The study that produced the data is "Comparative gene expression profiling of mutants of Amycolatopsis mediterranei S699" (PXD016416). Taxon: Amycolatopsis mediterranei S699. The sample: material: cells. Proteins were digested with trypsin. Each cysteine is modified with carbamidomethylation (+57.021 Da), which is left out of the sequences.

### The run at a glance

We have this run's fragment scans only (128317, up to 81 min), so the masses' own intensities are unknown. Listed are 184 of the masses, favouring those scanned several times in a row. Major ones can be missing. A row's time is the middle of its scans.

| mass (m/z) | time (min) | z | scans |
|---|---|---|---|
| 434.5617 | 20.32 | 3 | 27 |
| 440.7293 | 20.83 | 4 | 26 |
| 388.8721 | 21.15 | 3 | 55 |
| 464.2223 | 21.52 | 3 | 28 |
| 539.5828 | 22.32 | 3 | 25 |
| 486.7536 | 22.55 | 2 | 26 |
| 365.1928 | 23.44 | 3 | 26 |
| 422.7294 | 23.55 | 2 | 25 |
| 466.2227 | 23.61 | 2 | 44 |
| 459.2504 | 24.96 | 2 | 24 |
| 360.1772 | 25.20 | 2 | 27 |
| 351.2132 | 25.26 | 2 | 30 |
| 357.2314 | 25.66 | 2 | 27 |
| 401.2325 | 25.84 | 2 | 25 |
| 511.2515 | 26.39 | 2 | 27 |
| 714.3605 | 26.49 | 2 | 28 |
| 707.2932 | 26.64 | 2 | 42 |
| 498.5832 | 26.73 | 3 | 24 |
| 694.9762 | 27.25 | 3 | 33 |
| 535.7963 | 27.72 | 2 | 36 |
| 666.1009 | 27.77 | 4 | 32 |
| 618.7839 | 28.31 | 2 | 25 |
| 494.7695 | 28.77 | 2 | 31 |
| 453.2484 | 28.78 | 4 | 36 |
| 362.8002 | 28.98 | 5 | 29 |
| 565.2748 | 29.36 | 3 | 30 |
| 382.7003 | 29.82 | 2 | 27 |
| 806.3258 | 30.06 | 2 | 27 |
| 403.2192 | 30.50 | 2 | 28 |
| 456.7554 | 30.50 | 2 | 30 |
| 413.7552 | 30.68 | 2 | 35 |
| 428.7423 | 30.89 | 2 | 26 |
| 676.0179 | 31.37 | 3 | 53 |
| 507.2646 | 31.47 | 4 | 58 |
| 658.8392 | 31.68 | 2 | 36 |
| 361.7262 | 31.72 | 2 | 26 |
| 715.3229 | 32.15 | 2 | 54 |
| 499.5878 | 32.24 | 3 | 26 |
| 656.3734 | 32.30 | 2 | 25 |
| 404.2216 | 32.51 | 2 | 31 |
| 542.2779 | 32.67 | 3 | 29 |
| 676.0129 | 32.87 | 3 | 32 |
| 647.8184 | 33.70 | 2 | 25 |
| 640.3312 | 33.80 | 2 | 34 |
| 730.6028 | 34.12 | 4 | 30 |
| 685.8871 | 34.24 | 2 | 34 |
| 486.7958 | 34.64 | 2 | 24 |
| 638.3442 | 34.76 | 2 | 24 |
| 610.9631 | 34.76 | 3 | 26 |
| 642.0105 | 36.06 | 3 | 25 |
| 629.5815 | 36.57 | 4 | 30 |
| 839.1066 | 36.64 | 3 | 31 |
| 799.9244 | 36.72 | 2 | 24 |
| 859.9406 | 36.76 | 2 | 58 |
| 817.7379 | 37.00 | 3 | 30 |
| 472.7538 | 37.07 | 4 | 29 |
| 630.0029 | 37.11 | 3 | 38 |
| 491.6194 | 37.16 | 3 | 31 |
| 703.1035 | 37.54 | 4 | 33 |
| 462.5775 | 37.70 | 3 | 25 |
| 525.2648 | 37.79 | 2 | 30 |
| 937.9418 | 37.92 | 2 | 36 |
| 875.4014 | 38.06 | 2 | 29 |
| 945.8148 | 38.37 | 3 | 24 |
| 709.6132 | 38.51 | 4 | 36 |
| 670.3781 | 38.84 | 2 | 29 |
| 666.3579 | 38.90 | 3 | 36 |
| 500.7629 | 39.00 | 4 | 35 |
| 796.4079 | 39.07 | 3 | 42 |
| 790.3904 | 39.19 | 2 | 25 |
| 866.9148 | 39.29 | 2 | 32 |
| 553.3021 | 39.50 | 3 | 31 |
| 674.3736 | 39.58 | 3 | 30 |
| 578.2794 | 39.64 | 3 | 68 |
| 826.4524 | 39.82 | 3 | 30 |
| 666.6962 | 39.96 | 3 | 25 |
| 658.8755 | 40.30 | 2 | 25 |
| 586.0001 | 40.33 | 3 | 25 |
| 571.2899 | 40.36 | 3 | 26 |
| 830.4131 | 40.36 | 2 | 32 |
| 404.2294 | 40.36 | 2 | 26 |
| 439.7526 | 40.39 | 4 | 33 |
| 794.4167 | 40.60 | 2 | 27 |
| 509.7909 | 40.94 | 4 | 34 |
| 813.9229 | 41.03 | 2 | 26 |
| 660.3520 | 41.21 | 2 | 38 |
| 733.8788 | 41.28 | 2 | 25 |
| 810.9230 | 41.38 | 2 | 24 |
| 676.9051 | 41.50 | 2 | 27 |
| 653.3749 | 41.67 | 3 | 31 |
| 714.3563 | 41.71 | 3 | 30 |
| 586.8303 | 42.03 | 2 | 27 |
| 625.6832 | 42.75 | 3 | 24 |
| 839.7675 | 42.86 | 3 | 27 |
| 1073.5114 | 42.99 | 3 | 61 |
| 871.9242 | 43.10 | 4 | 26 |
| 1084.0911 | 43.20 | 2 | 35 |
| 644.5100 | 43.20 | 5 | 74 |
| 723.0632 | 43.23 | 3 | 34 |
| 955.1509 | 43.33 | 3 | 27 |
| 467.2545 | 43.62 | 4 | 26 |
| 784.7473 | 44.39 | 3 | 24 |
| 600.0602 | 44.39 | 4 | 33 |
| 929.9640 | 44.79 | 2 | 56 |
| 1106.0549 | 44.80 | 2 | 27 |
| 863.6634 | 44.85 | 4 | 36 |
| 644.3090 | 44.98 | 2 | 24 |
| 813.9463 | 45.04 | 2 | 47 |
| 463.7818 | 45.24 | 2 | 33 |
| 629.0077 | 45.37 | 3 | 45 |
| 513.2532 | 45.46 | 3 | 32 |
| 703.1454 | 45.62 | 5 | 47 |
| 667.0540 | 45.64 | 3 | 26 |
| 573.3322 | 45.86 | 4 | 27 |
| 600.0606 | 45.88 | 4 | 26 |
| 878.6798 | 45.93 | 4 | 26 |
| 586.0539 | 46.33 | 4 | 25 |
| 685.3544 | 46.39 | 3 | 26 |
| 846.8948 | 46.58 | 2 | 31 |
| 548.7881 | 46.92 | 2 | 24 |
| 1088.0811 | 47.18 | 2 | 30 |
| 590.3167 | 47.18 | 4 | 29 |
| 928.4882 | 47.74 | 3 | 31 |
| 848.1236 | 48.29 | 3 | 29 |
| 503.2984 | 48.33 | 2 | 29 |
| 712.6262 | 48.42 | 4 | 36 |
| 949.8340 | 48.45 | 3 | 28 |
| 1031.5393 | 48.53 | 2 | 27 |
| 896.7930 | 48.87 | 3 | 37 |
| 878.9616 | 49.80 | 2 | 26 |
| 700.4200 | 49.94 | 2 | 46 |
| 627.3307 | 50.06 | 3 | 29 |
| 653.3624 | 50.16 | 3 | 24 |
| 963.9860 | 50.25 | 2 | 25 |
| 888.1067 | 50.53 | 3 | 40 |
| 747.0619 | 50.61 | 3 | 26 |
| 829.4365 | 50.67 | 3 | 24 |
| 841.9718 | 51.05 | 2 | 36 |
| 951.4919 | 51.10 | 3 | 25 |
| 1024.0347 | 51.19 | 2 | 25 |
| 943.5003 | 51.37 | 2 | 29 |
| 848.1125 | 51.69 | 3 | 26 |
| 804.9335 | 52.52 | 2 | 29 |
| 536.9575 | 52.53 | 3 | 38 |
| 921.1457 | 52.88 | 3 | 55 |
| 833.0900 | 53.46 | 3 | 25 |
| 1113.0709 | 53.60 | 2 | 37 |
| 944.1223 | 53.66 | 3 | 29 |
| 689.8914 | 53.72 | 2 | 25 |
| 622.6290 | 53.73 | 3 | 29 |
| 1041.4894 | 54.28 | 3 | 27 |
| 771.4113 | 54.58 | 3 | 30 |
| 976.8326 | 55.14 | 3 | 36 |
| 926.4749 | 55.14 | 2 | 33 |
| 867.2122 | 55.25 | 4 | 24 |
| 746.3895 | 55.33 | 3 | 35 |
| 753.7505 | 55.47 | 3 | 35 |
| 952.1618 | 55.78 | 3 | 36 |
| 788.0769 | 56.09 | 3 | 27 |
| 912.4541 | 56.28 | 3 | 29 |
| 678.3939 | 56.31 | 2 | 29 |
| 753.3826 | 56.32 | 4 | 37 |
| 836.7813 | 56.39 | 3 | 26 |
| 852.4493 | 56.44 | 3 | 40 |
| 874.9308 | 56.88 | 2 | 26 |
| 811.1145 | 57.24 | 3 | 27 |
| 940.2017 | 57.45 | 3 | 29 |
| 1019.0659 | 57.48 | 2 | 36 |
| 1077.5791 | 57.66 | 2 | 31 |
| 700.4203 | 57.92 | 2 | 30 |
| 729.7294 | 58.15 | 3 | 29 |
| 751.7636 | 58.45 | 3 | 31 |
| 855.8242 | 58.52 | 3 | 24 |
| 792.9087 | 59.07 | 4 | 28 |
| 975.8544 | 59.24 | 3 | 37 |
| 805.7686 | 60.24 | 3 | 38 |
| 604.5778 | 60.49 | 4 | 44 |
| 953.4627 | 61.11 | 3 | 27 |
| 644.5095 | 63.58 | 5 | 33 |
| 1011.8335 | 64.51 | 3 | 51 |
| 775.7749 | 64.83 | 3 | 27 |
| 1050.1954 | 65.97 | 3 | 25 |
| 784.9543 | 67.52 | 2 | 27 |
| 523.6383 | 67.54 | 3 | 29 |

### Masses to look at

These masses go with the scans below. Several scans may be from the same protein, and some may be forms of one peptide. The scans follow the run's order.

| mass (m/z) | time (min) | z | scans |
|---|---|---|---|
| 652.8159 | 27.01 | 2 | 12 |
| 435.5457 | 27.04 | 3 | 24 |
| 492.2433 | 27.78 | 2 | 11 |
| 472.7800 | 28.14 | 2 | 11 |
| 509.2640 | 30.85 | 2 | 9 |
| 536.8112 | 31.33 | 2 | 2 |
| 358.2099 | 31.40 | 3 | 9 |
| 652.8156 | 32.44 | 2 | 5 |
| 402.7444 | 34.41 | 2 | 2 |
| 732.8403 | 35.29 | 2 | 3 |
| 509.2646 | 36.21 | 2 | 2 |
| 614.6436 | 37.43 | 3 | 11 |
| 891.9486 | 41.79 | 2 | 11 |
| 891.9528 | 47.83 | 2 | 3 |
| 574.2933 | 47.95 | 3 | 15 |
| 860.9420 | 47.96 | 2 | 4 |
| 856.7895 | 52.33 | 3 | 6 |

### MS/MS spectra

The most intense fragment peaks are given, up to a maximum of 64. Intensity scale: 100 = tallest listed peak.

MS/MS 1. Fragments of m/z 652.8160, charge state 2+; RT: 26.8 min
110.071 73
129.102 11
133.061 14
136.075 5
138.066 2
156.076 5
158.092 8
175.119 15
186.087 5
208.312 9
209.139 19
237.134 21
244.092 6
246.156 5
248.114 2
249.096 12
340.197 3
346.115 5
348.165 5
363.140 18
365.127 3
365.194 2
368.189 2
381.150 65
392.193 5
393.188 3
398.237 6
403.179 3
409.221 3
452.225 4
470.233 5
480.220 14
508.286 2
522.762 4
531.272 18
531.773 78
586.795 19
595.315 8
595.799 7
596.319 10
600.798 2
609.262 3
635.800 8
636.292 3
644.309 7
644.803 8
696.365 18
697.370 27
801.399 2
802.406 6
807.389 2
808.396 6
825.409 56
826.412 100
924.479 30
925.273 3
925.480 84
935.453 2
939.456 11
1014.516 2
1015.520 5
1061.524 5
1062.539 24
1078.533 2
Peptide call: DQHVETSVYAR (confidence 99%)
Peak identities: 110.071 is H immonium, 136.075 is Y immonium, 158.092 is y1-NH3, 175.119 is y1, 209.139 is int HV-CO, 237.134 is int HV, 244.092 is b2, 246.156 is y2, 363.140 is b3-H2O, 365.194 is int QHV, 381.150 is b3, 392.193 is y3-NH3, 409.221 is y3, 452.225 is a4, 480.220 is b4, 508.286 is y4, 522.762 is y9-NH3^2, 531.272 is y9^2, 595.315 is y5, 609.262 is b5, 696.365 is y6, 807.389 is y7-H2O, 825.409 is y7, 924.479 is y8, 1061.524 is y9

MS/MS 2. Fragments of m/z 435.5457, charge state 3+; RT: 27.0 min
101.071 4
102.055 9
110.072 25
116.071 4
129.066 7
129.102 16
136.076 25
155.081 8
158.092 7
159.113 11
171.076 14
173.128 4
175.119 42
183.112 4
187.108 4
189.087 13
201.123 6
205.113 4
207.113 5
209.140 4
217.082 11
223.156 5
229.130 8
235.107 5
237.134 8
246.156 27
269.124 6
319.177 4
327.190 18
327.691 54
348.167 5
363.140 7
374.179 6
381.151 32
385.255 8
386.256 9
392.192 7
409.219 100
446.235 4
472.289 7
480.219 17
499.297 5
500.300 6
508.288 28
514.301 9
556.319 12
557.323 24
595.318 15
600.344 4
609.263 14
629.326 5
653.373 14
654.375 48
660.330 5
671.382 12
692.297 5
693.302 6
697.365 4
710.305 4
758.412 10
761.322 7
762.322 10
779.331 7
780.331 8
Same neutral mass as scan 1, in a different charge state and at about the same time. Recurring here: scan 1's b3, b4, b5, y1, y2, y3, y4 and y5.
Peptide call: DQHVETSVYAR (confidence 99%)
Peak identities: 101.071 is Q immonium, 102.055 is E immonium, 110.072 is H immonium, 136.076 is Y immonium, 158.092 is y1-NH3, 159.113 is int SV-CO, 171.076 is int TS-H2O, 175.119 is y1, 187.108 is int SV, 189.087 is int TS, 205.113 is y3^2, 207.113 is int YA-CO, 209.140 is int HV-CO, 229.130 is y2-NH3, 235.107 is int YA, 237.134 is int HV, 246.156 is y2, 363.140 is b3-H2O, 381.151 is b3, 392.192 is y3-NH3, 409.219 is y3, 480.219 is b4, 508.288 is y4, 595.318 is y5, 609.263 is b5, 692.297 is b6-H2O, 710.305 is b6, 779.331 is b7-H2O
Apparently also in the isolation window: LSAQTVPR/2 at m/z 436.25, with 201.123 is b2, 472.289 is y4, 600.344 is y5, 671.382 is y6, 758.412 is y7

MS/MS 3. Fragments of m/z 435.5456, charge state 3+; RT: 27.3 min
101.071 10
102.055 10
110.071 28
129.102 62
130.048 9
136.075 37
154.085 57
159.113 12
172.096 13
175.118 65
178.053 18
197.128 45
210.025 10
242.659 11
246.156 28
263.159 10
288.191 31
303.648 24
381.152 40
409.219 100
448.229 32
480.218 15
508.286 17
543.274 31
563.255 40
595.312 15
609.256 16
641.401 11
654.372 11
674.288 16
Same precursor as scan 2 and at about the same time. Recurring here: scan 2's b3, b4, b5, y1, y2, y3, y4 and y5.
Peptide call: DQHVETSVYAR (confidence 99%)
Peak identities: 101.071 is Q immonium, 102.055 is E immonium, 110.071 is H immonium, 136.075 is Y immonium, 175.118 is y1, 246.156 is y2, 381.152 is b3, 409.219 is y3, 480.218 is b4, 508.286 is y4, 595.312 is y5, 609.256 is b5

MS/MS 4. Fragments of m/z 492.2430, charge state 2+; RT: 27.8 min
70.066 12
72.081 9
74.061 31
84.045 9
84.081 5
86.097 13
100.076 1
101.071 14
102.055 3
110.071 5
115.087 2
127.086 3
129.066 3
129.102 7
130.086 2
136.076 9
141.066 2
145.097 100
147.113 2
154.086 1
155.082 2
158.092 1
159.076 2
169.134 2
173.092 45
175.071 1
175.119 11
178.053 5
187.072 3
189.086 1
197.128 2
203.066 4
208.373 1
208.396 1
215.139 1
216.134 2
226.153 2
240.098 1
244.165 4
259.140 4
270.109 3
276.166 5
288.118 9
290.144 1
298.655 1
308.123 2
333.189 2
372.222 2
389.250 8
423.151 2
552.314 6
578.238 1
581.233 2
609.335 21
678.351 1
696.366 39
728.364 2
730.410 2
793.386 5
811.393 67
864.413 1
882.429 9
Peptide call: TADSGYLTR (confidence 99%)
Peak identities: 74.061 is a1, 86.097 is L/I immonium, 136.076 is Y immonium, 145.097 is a2, 155.082 is b2-H2O, 158.092 is y1-NH3, 159.076 is int AD-CO, 173.092 is b2, 175.071 is int DS-CO, 175.119 is y1, 187.072 is int AD, 197.128 is int LT-H2O, 203.066 is int DS, 215.139 is int LT, 259.140 is y2-NH3, 270.109 is b3-H2O, 276.166 is y2, 288.118 is b3, 308.123 is int SGY, 372.222 is y3-NH3, 389.250 is y3, 423.151 is int DSGY, 552.314 is y4, 609.335 is y5, 678.351 is y6-H2O, 696.366 is y6, 793.386 is y7-H2O, 811.393 is y7, 864.413 is y8-H2O, 882.429 is y8

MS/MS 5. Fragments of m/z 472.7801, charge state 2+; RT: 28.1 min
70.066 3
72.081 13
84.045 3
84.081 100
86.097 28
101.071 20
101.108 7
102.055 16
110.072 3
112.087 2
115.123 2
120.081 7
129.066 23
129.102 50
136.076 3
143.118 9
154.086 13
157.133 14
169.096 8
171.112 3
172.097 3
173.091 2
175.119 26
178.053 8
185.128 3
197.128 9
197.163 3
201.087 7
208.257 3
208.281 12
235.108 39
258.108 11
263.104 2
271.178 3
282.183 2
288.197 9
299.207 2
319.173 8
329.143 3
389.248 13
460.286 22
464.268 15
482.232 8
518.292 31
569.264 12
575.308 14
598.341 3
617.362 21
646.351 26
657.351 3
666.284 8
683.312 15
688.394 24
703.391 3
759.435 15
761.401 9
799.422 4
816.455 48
Peptide call: KGLADTALR (confidence 99%)
Peak identities: 84.081 is K-NH3 immonium, 86.097 is L/I immonium, 101.108 is a1, 112.087 is R-NH3 immonium, 169.096 is b2-NH3, 175.119 is y1, 271.178 is y2-NH3, 282.183 is b3-NH3, 288.197 is y2, 299.207 is b3, 460.286 is y4, 464.268 is prec-NH3^2, 575.308 is y5, 646.351 is y6, 657.351 is b7, 759.435 is y7, 799.422 is y8-NH3, 816.455 is y8
Apparently also in the isolation window: GAEAVETIR/2 at m/z 473.25, with 129.066 is b2, 258.108 is b3, 329.143 is b4, 389.248 is y3, 518.292 is y4, 617.362 is y5, 688.394 is y6

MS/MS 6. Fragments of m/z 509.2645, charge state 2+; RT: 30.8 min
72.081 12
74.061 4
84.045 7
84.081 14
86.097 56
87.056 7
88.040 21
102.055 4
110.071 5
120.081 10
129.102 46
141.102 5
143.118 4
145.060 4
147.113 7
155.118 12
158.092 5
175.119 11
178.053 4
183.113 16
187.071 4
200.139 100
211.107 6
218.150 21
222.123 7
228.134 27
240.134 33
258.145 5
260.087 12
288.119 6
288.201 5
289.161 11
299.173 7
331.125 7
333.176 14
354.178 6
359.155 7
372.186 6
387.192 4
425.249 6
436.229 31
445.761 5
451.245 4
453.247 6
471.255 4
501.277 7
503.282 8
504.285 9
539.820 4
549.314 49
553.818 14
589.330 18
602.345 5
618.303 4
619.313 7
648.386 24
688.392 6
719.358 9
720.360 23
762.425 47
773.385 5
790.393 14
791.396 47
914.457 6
Peptide call: NLATDAVDAK (confidence 99%)
Peak identities: 72.081 is V immonium, 74.061 is T immonium, 84.081 is K-NH3 immonium, 86.097 is L/I immonium, 87.056 is a1, 88.040 is D immonium, 129.102 is y1-H2O, 147.113 is y1, 200.139 is a2, 211.107 is b2-NH3, 218.150 is y2, 228.134 is b2, 288.119 is int ATD, 299.173 is b3, 333.176 is y3, 359.155 is int ATDA, 387.192 is y8-NH3^2, 503.282 is y5, 618.303 is y6, 719.358 is y7, 790.393 is y8

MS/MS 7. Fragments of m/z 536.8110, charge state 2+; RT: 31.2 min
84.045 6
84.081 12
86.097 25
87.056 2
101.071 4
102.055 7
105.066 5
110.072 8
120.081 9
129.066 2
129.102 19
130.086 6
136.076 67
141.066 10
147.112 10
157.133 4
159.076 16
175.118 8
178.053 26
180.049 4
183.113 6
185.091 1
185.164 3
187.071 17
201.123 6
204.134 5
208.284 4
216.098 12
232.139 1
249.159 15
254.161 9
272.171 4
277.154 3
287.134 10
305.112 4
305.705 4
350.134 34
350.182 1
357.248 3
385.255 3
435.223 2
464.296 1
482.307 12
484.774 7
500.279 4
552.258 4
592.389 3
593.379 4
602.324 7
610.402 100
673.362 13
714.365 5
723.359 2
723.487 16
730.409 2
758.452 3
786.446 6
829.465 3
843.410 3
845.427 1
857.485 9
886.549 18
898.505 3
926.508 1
Peptide call: GEYIPRPIK (confidence 99%)
Peak identities: 84.045 is E-H2O immonium, 84.081 is K-NH3 immonium, 86.097 is L/I immonium, 102.055 is E immonium, 129.102 is y1-H2O, 130.086 is y1-NH3, 136.076 is Y immonium, 147.112 is y1, 159.076 is a2, 187.071 is b2, 249.159 is int YI-CO, 254.161 is int PR, 277.154 is int YI, 305.705 is y5^2, 350.134 is b3, 357.248 is y3, 464.296 is int IPRP, 593.379 is y5-NH3, 610.402 is y5, 723.487 is y6, 886.549 is y7, 926.508 is b8

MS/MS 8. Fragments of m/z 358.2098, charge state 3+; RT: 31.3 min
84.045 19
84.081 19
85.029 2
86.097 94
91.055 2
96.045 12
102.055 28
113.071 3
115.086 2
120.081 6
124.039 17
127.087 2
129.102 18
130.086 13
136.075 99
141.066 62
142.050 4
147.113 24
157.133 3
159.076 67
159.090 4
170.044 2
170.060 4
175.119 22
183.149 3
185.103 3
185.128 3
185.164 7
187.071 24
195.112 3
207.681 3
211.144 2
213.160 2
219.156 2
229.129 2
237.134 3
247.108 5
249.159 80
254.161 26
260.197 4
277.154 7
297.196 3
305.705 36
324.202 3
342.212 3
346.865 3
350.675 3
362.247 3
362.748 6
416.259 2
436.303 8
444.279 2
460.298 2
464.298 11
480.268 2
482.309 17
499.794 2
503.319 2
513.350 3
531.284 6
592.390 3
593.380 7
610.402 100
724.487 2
Same neutral mass as scan 7, in a different charge state and at about the same time. Recurring here: scan 7's b2, y1, y5 and y5^2.
Peptide call: GEYIPRPIK (confidence 99%)
Peak identities: 84.045 is E-H2O immonium, 84.081 is K-NH3 immonium, 86.097 is L/I immonium, 102.055 is E immonium, 129.102 is y1-H2O, 130.086 is y1-NH3, 136.075 is Y immonium, 147.113 is y1, 159.076 is a2, 183.149 is int IP-CO, 187.071 is b2, 211.144 is int IP, 249.159 is int YI-CO, 254.161 is int PR, 260.197 is y2, 277.154 is int YI, 305.705 is y5^2, 362.247 is y6^2, 464.298 is int IPRP, 513.350 is y4, 593.380 is y5-NH3, 610.402 is y5

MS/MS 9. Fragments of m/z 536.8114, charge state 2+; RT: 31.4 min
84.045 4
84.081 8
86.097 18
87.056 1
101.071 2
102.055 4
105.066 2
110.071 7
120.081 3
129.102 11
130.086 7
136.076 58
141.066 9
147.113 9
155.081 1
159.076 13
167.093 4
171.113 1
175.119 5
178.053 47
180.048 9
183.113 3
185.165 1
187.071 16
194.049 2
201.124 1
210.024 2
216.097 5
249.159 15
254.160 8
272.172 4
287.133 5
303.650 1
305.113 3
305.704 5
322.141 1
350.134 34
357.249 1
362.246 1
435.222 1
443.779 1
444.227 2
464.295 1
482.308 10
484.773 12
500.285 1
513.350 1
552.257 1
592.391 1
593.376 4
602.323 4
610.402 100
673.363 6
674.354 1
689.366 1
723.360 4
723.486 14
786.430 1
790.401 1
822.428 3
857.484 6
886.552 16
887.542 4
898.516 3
Same neutral mass as scan 8, in a different charge state and at about the same time. Recurring here: scan 8's b2, y1, y4, y5, y5^2 and y6^2.
Peptide call: GEYIPRPIK (confidence 99%)
Peak identities: 84.045 is E-H2O immonium, 84.081 is K-NH3 immonium, 86.097 is L/I immonium, 102.055 is E immonium, 129.102 is y1-H2O, 130.086 is y1-NH3, 136.076 is Y immonium, 147.113 is y1, 159.076 is a2, 187.071 is b2, 254.160 is int PR, 305.704 is y5^2, 322.141 is a3, 350.134 is b3, 357.249 is y3, 362.246 is y6^2, 443.779 is y7^2, 464.295 is int IPRP, 513.350 is y4, 593.376 is y5-NH3, 610.402 is y5, 723.486 is y6, 886.552 is y7

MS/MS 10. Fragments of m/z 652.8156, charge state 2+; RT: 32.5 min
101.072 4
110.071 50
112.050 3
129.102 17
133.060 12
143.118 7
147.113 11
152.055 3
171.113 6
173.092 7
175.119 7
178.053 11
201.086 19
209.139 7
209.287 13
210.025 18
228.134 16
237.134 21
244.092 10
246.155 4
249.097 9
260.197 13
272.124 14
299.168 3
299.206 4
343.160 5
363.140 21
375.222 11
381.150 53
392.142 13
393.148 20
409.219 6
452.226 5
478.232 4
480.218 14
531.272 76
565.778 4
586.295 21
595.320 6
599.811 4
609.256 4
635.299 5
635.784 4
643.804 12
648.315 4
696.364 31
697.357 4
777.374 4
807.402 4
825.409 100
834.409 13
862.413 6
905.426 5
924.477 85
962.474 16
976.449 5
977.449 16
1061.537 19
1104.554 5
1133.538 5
The same precursor as scan 1, but 6 min later. The peaks in common include that scan's y2, y3, y5, y6, y7, y8, y9 and y9^2.
Peptide call: DQHVETSVYAR (confidence 99%)
Peak identities: 101.072 is Q immonium, 110.071 is H immonium, 175.119 is y1, 209.139 is int HV-CO, 237.134 is int HV, 244.092 is b2, 246.155 is y2, 363.140 is b3-H2O, 381.150 is b3, 409.219 is y3, 452.226 is a4, 480.218 is b4, 531.272 is y9^2, 586.295 is y10-H2O^2, 595.320 is y5, 609.256 is b5, 643.804 is prec-H2O^2, 696.364 is y6, 807.402 is y7-H2O, 825.409 is y7, 924.477 is y8, 1061.537 is y9

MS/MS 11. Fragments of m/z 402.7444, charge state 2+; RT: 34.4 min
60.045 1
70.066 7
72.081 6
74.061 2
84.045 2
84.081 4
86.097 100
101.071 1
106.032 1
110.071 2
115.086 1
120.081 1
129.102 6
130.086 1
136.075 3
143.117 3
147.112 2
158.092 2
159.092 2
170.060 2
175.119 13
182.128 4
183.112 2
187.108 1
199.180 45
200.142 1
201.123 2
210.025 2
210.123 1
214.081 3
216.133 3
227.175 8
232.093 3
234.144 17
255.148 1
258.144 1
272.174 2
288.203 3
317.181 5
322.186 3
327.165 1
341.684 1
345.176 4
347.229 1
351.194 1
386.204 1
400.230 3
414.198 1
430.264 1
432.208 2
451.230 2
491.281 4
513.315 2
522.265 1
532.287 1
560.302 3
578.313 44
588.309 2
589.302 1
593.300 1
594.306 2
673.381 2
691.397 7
Peptide call: LLSSGISK (confidence 99%)
Peak identities: 60.045 is S immonium, 84.081 is K-NH3 immonium, 86.097 is L/I immonium, 129.102 is y1-H2O, 130.086 is y1-NH3, 147.112 is y1, 183.112 is int LS-H2O, 199.180 is a2, 201.123 is int LS, 214.081 is int SSG-H2O, 216.133 is y2-H2O, 227.175 is b2, 232.093 is int SSG, 234.144 is y2, 258.144 is int SGI, 345.176 is int LSSG, 347.229 is y3, 491.281 is y5, 560.302 is y6-H2O, 578.313 is y6, 673.381 is y7-H2O, 691.397 is y7

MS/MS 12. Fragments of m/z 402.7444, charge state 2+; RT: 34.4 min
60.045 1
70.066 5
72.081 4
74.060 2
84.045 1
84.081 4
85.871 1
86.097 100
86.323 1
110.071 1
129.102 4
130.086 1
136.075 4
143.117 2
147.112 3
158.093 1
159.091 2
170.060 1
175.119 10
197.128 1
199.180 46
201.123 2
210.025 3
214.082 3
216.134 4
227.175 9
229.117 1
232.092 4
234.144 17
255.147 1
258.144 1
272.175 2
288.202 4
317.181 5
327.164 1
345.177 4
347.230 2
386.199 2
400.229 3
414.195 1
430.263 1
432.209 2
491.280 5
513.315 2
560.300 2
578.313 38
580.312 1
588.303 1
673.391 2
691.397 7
Same precursor as scan 11 and at about the same time. The peaks in common include scan 11's b2, y1, y2, y3, y5, y6 and y7.
Peptide call: LLSSGISK (confidence 99%)
Peak identities: 60.045 is S immonium, 84.081 is K-NH3 immonium, 86.097 is L/I immonium, 129.102 is y1-H2O, 130.086 is y1-NH3, 147.112 is y1, 199.180 is a2, 201.123 is int LS, 214.082 is int SSG-H2O, 216.134 is y2-H2O, 227.175 is b2, 232.092 is int SSG, 234.144 is y2, 258.144 is int SGI, 345.177 is int LSSG, 347.230 is y3, 491.280 is y5, 560.300 is y6-H2O, 578.313 is y6, 673.391 is y7-H2O, 691.397 is y7

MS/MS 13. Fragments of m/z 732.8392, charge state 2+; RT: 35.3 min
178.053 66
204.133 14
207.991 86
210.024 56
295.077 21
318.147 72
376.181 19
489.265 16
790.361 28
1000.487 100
Peptide call: GIM[Oxidation]M[Oxidation]PIGEDIGDGK (confidence 90%)
Peak identities: 204.133 is y2, 295.077 is int M[Oxidation]M[Oxidation], 318.147 is b3, 376.181 is y4, 489.265 is y5, 790.361 is y8, 1000.487 is y10

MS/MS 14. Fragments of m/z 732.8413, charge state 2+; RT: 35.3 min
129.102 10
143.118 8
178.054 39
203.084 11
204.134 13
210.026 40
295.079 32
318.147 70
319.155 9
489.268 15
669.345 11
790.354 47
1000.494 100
The same precursor as scan 13 and at about the same time. Shared peaks include scan 13's b3, y2, y5, y8 and y10.
Peptide call: GIM[Oxidation]M[Oxidation]PIGEDIGDGK (confidence 90%)
Peak identities: 129.102 is y1-H2O, 143.118 is a2, 204.134 is y2, 295.079 is int M[Oxidation]M[Oxidation], 318.147 is b3, 319.155 is y3, 489.268 is y5, 790.354 is y8, 1000.494 is y10

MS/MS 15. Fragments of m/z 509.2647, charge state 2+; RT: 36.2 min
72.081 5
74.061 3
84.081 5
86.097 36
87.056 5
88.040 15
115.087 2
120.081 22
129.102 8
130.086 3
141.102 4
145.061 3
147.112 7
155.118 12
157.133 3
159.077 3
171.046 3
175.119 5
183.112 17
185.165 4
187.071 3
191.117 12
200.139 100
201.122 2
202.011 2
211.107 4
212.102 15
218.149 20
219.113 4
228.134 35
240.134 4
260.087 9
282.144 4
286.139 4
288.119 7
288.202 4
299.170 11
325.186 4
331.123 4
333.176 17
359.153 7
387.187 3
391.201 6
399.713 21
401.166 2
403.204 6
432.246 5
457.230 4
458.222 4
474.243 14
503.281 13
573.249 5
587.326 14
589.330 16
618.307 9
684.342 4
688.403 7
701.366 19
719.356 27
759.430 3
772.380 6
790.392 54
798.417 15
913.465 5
The same precursor as scan 6, but 5 min later. Recurring here: that scan's b3, y1, y2, y3, y5, y6, y7 and y8.
Peptide call: NLATDAVDAK (confidence 99%)
Peak identities: 72.081 is V immonium, 74.061 is T immonium, 84.081 is K-NH3 immonium, 86.097 is L/I immonium, 87.056 is a1, 88.040 is D immonium, 129.102 is y1-H2O, 130.086 is y1-NH3, 147.112 is y1, 159.077 is int DA-CO, 187.071 is int DA, 200.139 is a2, 201.122 is y2-NH3, 211.107 is b2-NH3, 218.149 is y2, 228.134 is b2, 282.144 is b3-NH3, 286.139 is int DAV, 288.119 is int ATD, 299.170 is b3, 333.176 is y3, 359.153 is int ATDA, 387.187 is y8-NH3^2, 401.166 is int DAVD, 432.246 is y4, 503.281 is y5, 618.307 is y6, 719.356 is y7, 772.380 is y8-H2O, 790.392 is y8

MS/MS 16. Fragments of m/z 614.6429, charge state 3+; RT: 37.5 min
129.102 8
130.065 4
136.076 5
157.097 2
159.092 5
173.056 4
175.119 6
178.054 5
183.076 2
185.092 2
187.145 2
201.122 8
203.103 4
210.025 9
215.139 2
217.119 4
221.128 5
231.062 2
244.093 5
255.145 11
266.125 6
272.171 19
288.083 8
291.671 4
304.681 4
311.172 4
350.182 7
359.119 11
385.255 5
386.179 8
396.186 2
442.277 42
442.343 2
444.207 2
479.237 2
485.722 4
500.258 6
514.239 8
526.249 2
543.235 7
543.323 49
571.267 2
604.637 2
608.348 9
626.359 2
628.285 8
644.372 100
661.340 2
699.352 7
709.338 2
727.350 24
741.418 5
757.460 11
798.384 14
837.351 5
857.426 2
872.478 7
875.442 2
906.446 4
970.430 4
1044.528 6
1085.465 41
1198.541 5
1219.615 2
Peptide call: TFHQGGVAGDDITTGLPR (confidence 99%)
Peak identities: 129.102 is int GV-CO, 157.097 is int GV, 173.056 is int GD, 175.119 is y1, 185.092 is int TT-H2O, 187.145 is int IT-CO, 203.103 is int TT, 215.139 is int IT, 221.128 is a2, 231.062 is int DD, 244.093 is int AGD, 255.145 is y2-NH3, 266.125 is int HQ, 272.171 is y2, 288.083 is int GDD, 359.119 is int AGDD, 385.255 is y3, 386.179 is b3, 442.277 is y4, 485.722 is b10^2, 514.239 is b4, 543.235 is b11^2, 543.323 is y5, 571.267 is b5, 626.359 is y6-H2O, 628.285 is b6, 644.372 is y6, 699.352 is a7, 709.338 is b7-H2O, 727.350 is b7, 757.460 is y7, 798.384 is b8, 872.478 is y8, 970.430 is b10, 1044.528 is y10, 1085.465 is b11, 1198.541 is b12

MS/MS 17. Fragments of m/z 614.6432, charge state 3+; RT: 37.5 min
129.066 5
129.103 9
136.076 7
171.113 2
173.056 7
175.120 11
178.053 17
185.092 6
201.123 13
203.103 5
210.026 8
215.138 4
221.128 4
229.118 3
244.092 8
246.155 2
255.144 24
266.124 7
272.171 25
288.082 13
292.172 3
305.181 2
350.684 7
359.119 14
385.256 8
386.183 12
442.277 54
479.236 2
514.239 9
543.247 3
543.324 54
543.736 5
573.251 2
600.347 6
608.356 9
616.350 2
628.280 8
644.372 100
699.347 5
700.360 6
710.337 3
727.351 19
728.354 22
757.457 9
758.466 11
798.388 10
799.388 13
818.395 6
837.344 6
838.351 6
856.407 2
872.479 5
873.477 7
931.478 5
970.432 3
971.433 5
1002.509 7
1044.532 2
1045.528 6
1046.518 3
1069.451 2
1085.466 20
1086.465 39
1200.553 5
The same precursor as scan 16 and at about the same time. Shared peaks include scan 16's y2, y3, y4, y5, y6, y7, y8 and y10.
Peptide call: TFHQGGVAGDDITTGLPR (confidence 99%)
Peak identities: 129.066 is int AG, 171.113 is int VA, 173.056 is int GD, 175.120 is y1, 185.092 is int TT-H2O, 201.123 is int DI-CO, 203.103 is int TT, 215.138 is int IT, 221.128 is a2, 229.118 is int DI, 244.092 is int AGD, 255.144 is y2-NH3, 266.124 is int HQ, 272.171 is y2, 288.082 is int GDD, 359.119 is int AGDD, 385.256 is y3, 386.183 is b3, 442.277 is y4, 514.239 is b4, 543.324 is y5, 628.280 is b6, 644.372 is y6, 727.351 is b7, 757.457 is y7, 798.388 is b8, 872.479 is y8, 970.432 is b10, 1044.532 is y10, 1085.466 is b11

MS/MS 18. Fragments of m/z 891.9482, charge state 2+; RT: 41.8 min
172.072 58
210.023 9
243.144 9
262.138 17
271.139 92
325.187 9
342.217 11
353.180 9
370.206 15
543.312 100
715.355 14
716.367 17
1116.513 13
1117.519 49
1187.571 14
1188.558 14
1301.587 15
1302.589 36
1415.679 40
Peptide call: GNVVLNAGDDIGDPAIDK (confidence 90%)
Peak identities: 172.072 is b2, 243.144 is a3, 262.138 is y2, 271.139 is b3, 353.180 is b4-NH3, 370.206 is b4, 543.312 is y5, 715.355 is y7

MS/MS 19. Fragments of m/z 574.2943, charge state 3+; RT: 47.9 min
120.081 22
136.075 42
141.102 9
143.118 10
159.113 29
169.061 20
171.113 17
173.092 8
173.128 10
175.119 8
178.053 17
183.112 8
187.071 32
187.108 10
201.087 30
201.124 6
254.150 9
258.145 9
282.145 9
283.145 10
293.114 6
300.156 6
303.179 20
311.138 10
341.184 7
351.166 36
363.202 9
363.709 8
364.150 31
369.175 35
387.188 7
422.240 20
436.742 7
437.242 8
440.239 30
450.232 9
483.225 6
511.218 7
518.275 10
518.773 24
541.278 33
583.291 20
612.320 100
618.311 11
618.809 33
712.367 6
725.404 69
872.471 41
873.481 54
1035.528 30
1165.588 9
Peptide call: EGLSVAEYFIATHGAR (confidence 99%)
Peak identities: 120.081 is F immonium, 136.075 is Y immonium, 143.118 is int GL-CO, 159.113 is int SV-CO, 169.061 is b2-H2O, 171.113 is int GL, 173.092 is int AT, 173.128 is int LS-CO, 175.119 is y1, 183.112 is int LS-H2O, 187.071 is b2, 187.108 is int SV, 201.087 is int AE, 201.124 is int LS, 258.145 is int GLS, 282.145 is b3-H2O, 283.145 is int YF-CO, 293.114 is int EY, 300.156 is b3, 303.179 is y3, 311.138 is int YF, 363.202 is y7^2, 364.150 is int AEY, 369.175 is b4-H2O, 387.188 is b4, 436.742 is y8^2, 440.239 is y4, 511.218 is int AEYF, 518.275 is y9^2, 541.278 is y5, 612.320 is y6, 618.311 is y11^2, 725.404 is y7, 872.471 is y8, 1035.528 is y9

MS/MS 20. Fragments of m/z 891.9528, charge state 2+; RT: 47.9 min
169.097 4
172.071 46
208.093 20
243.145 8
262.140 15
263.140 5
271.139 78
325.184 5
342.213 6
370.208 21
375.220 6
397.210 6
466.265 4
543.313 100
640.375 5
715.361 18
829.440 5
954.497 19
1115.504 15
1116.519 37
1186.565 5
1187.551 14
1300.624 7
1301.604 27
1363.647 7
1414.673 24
Same precursor as scan 18, but 6 min later. Recurring here: scan 18's b2, b3, b4, y2, y5 and y7.
Peptide call: GNVVLNAGDDIGDPAIDK (confidence 90%)
Peak identities: 169.097 is int PA, 172.071 is b2, 243.145 is a3, 262.140 is y2, 271.139 is b3, 342.213 is a4, 370.208 is b4, 375.220 is y3, 397.210 is int DPAI, 466.265 is b5-NH3, 543.313 is y5, 715.361 is y7, 1115.504 is y11, 1186.565 is y12

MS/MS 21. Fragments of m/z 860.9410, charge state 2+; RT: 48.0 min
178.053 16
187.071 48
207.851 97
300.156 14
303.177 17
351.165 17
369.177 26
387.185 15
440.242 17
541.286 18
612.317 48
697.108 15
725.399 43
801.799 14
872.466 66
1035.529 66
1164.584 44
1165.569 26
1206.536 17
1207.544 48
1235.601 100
The same neutral mass as scan 19, at another charge and at about the same time. Shared peaks include that scan's b4, y3, y4, y5, y6, y7, y8 and y9.
Peptide call: EGLSVAEYFIATHGAR (confidence 99%)
Peak identities: 187.071 is b2, 300.156 is b3, 303.177 is y3, 369.177 is b4-H2O, 387.185 is b4, 440.242 is y4, 541.286 is y5, 612.317 is y6, 725.399 is y7, 872.466 is y8, 1035.529 is y9, 1164.584 is y10, 1235.601 is y11

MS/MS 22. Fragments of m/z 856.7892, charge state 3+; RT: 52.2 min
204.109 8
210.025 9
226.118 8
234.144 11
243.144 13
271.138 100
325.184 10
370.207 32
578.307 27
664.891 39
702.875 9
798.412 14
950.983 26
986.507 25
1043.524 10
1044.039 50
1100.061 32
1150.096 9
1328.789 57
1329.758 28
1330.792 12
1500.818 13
Compared with scan 20, the neutral mass is about 785.45 Da heavier. Shared peaks include scan 20's b3 and b4. Shifted by that mass: that scan's y5 to 1328.789 (y13 here), y7 to 1500.818 (y15 here).
Peptide call: GNVVLNAGDDIGDPAIDKLLSSGISK (confidence 90%)
Peak identities: 234.144 is y2, 243.144 is a3, 271.138 is b3, 370.207 is b4, 578.307 is y6, 664.891 is y13^2, 950.983 is y19^2, 986.507 is y20^2, 1043.524 is y21^2, 1100.061 is y22^2, 1328.789 is y13, 1500.818 is y15

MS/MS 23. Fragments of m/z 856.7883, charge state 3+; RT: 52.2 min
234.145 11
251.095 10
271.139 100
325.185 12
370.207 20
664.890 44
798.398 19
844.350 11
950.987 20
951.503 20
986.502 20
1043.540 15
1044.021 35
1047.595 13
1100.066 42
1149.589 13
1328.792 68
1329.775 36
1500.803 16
Same precursor as scan 22 and at about the same time. Recurring here: scan 22's y2, y13, y13^2, y15, y19^2, y20^2, y21^2 and y22^2.
Peptide call: GNVVLNAGDDIGDPAIDKLLSSGISK (confidence 90%)
Peak identities: 234.145 is y2, 271.139 is b3, 370.207 is b4, 664.890 is y13^2, 950.987 is y19^2, 986.502 is y20^2, 1043.540 is y21^2, 1047.595 is y10, 1100.066 is y22^2, 1149.589 is y23^2, 1328.792 is y13, 1500.803 is y15

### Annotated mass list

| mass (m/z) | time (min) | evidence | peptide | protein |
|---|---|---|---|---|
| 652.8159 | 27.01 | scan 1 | DQHVETSVYAR | rpoC |
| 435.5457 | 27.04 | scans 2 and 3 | DQHVETSVYAR | rpoC |
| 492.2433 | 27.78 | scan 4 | TADSGYLTR | rpoC |
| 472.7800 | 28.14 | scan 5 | KGLADTALR | rpoC |
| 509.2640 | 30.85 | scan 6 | NLATDAVDAK | rpoC |
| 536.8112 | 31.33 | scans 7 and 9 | GEYIPRPIK | rpoC |
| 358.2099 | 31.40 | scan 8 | GEYIPRPIK | rpoC |
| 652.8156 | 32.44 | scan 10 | DQHVETSVYAR | rpoC |
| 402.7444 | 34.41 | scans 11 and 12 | LLSSGISK | rpoC |
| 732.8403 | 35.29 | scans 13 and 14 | GIM[Oxidation]M[Oxidation]PIGEDIGDGK | rpoC |
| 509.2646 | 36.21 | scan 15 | NLATDAVDAK | rpoC |
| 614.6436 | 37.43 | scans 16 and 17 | TFHQGGVAGDDITTGLPR | rpoC |
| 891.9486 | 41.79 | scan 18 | GNVVLNAGDDIGDPAIDK | rpoC |
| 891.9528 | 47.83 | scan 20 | GNVVLNAGDDIGDPAIDK | rpoC |
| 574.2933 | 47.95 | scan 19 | EGLSVAEYFIATHGAR | rpoC |
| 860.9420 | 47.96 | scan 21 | EGLSVAEYFIATHGAR | rpoC |
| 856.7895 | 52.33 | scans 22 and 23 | GNVVLNAGDDIGDPAIDKLLSSGISK | rpoC |

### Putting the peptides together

- Scans 1, 2, 3, 4, 5, 6, 7, 8, 9, 10, 11, 12, 13, 14, 15, 16, 17, 18, 19, 20, 21, 22 and 23: 11 peptides of DNA-directed RNA polymerase subunit beta' (rpoC, A0A9R0U633). These scans cover residues 818-826, 831-864, 885-898, 902-948 and 1003-1020 of its 1303 residues.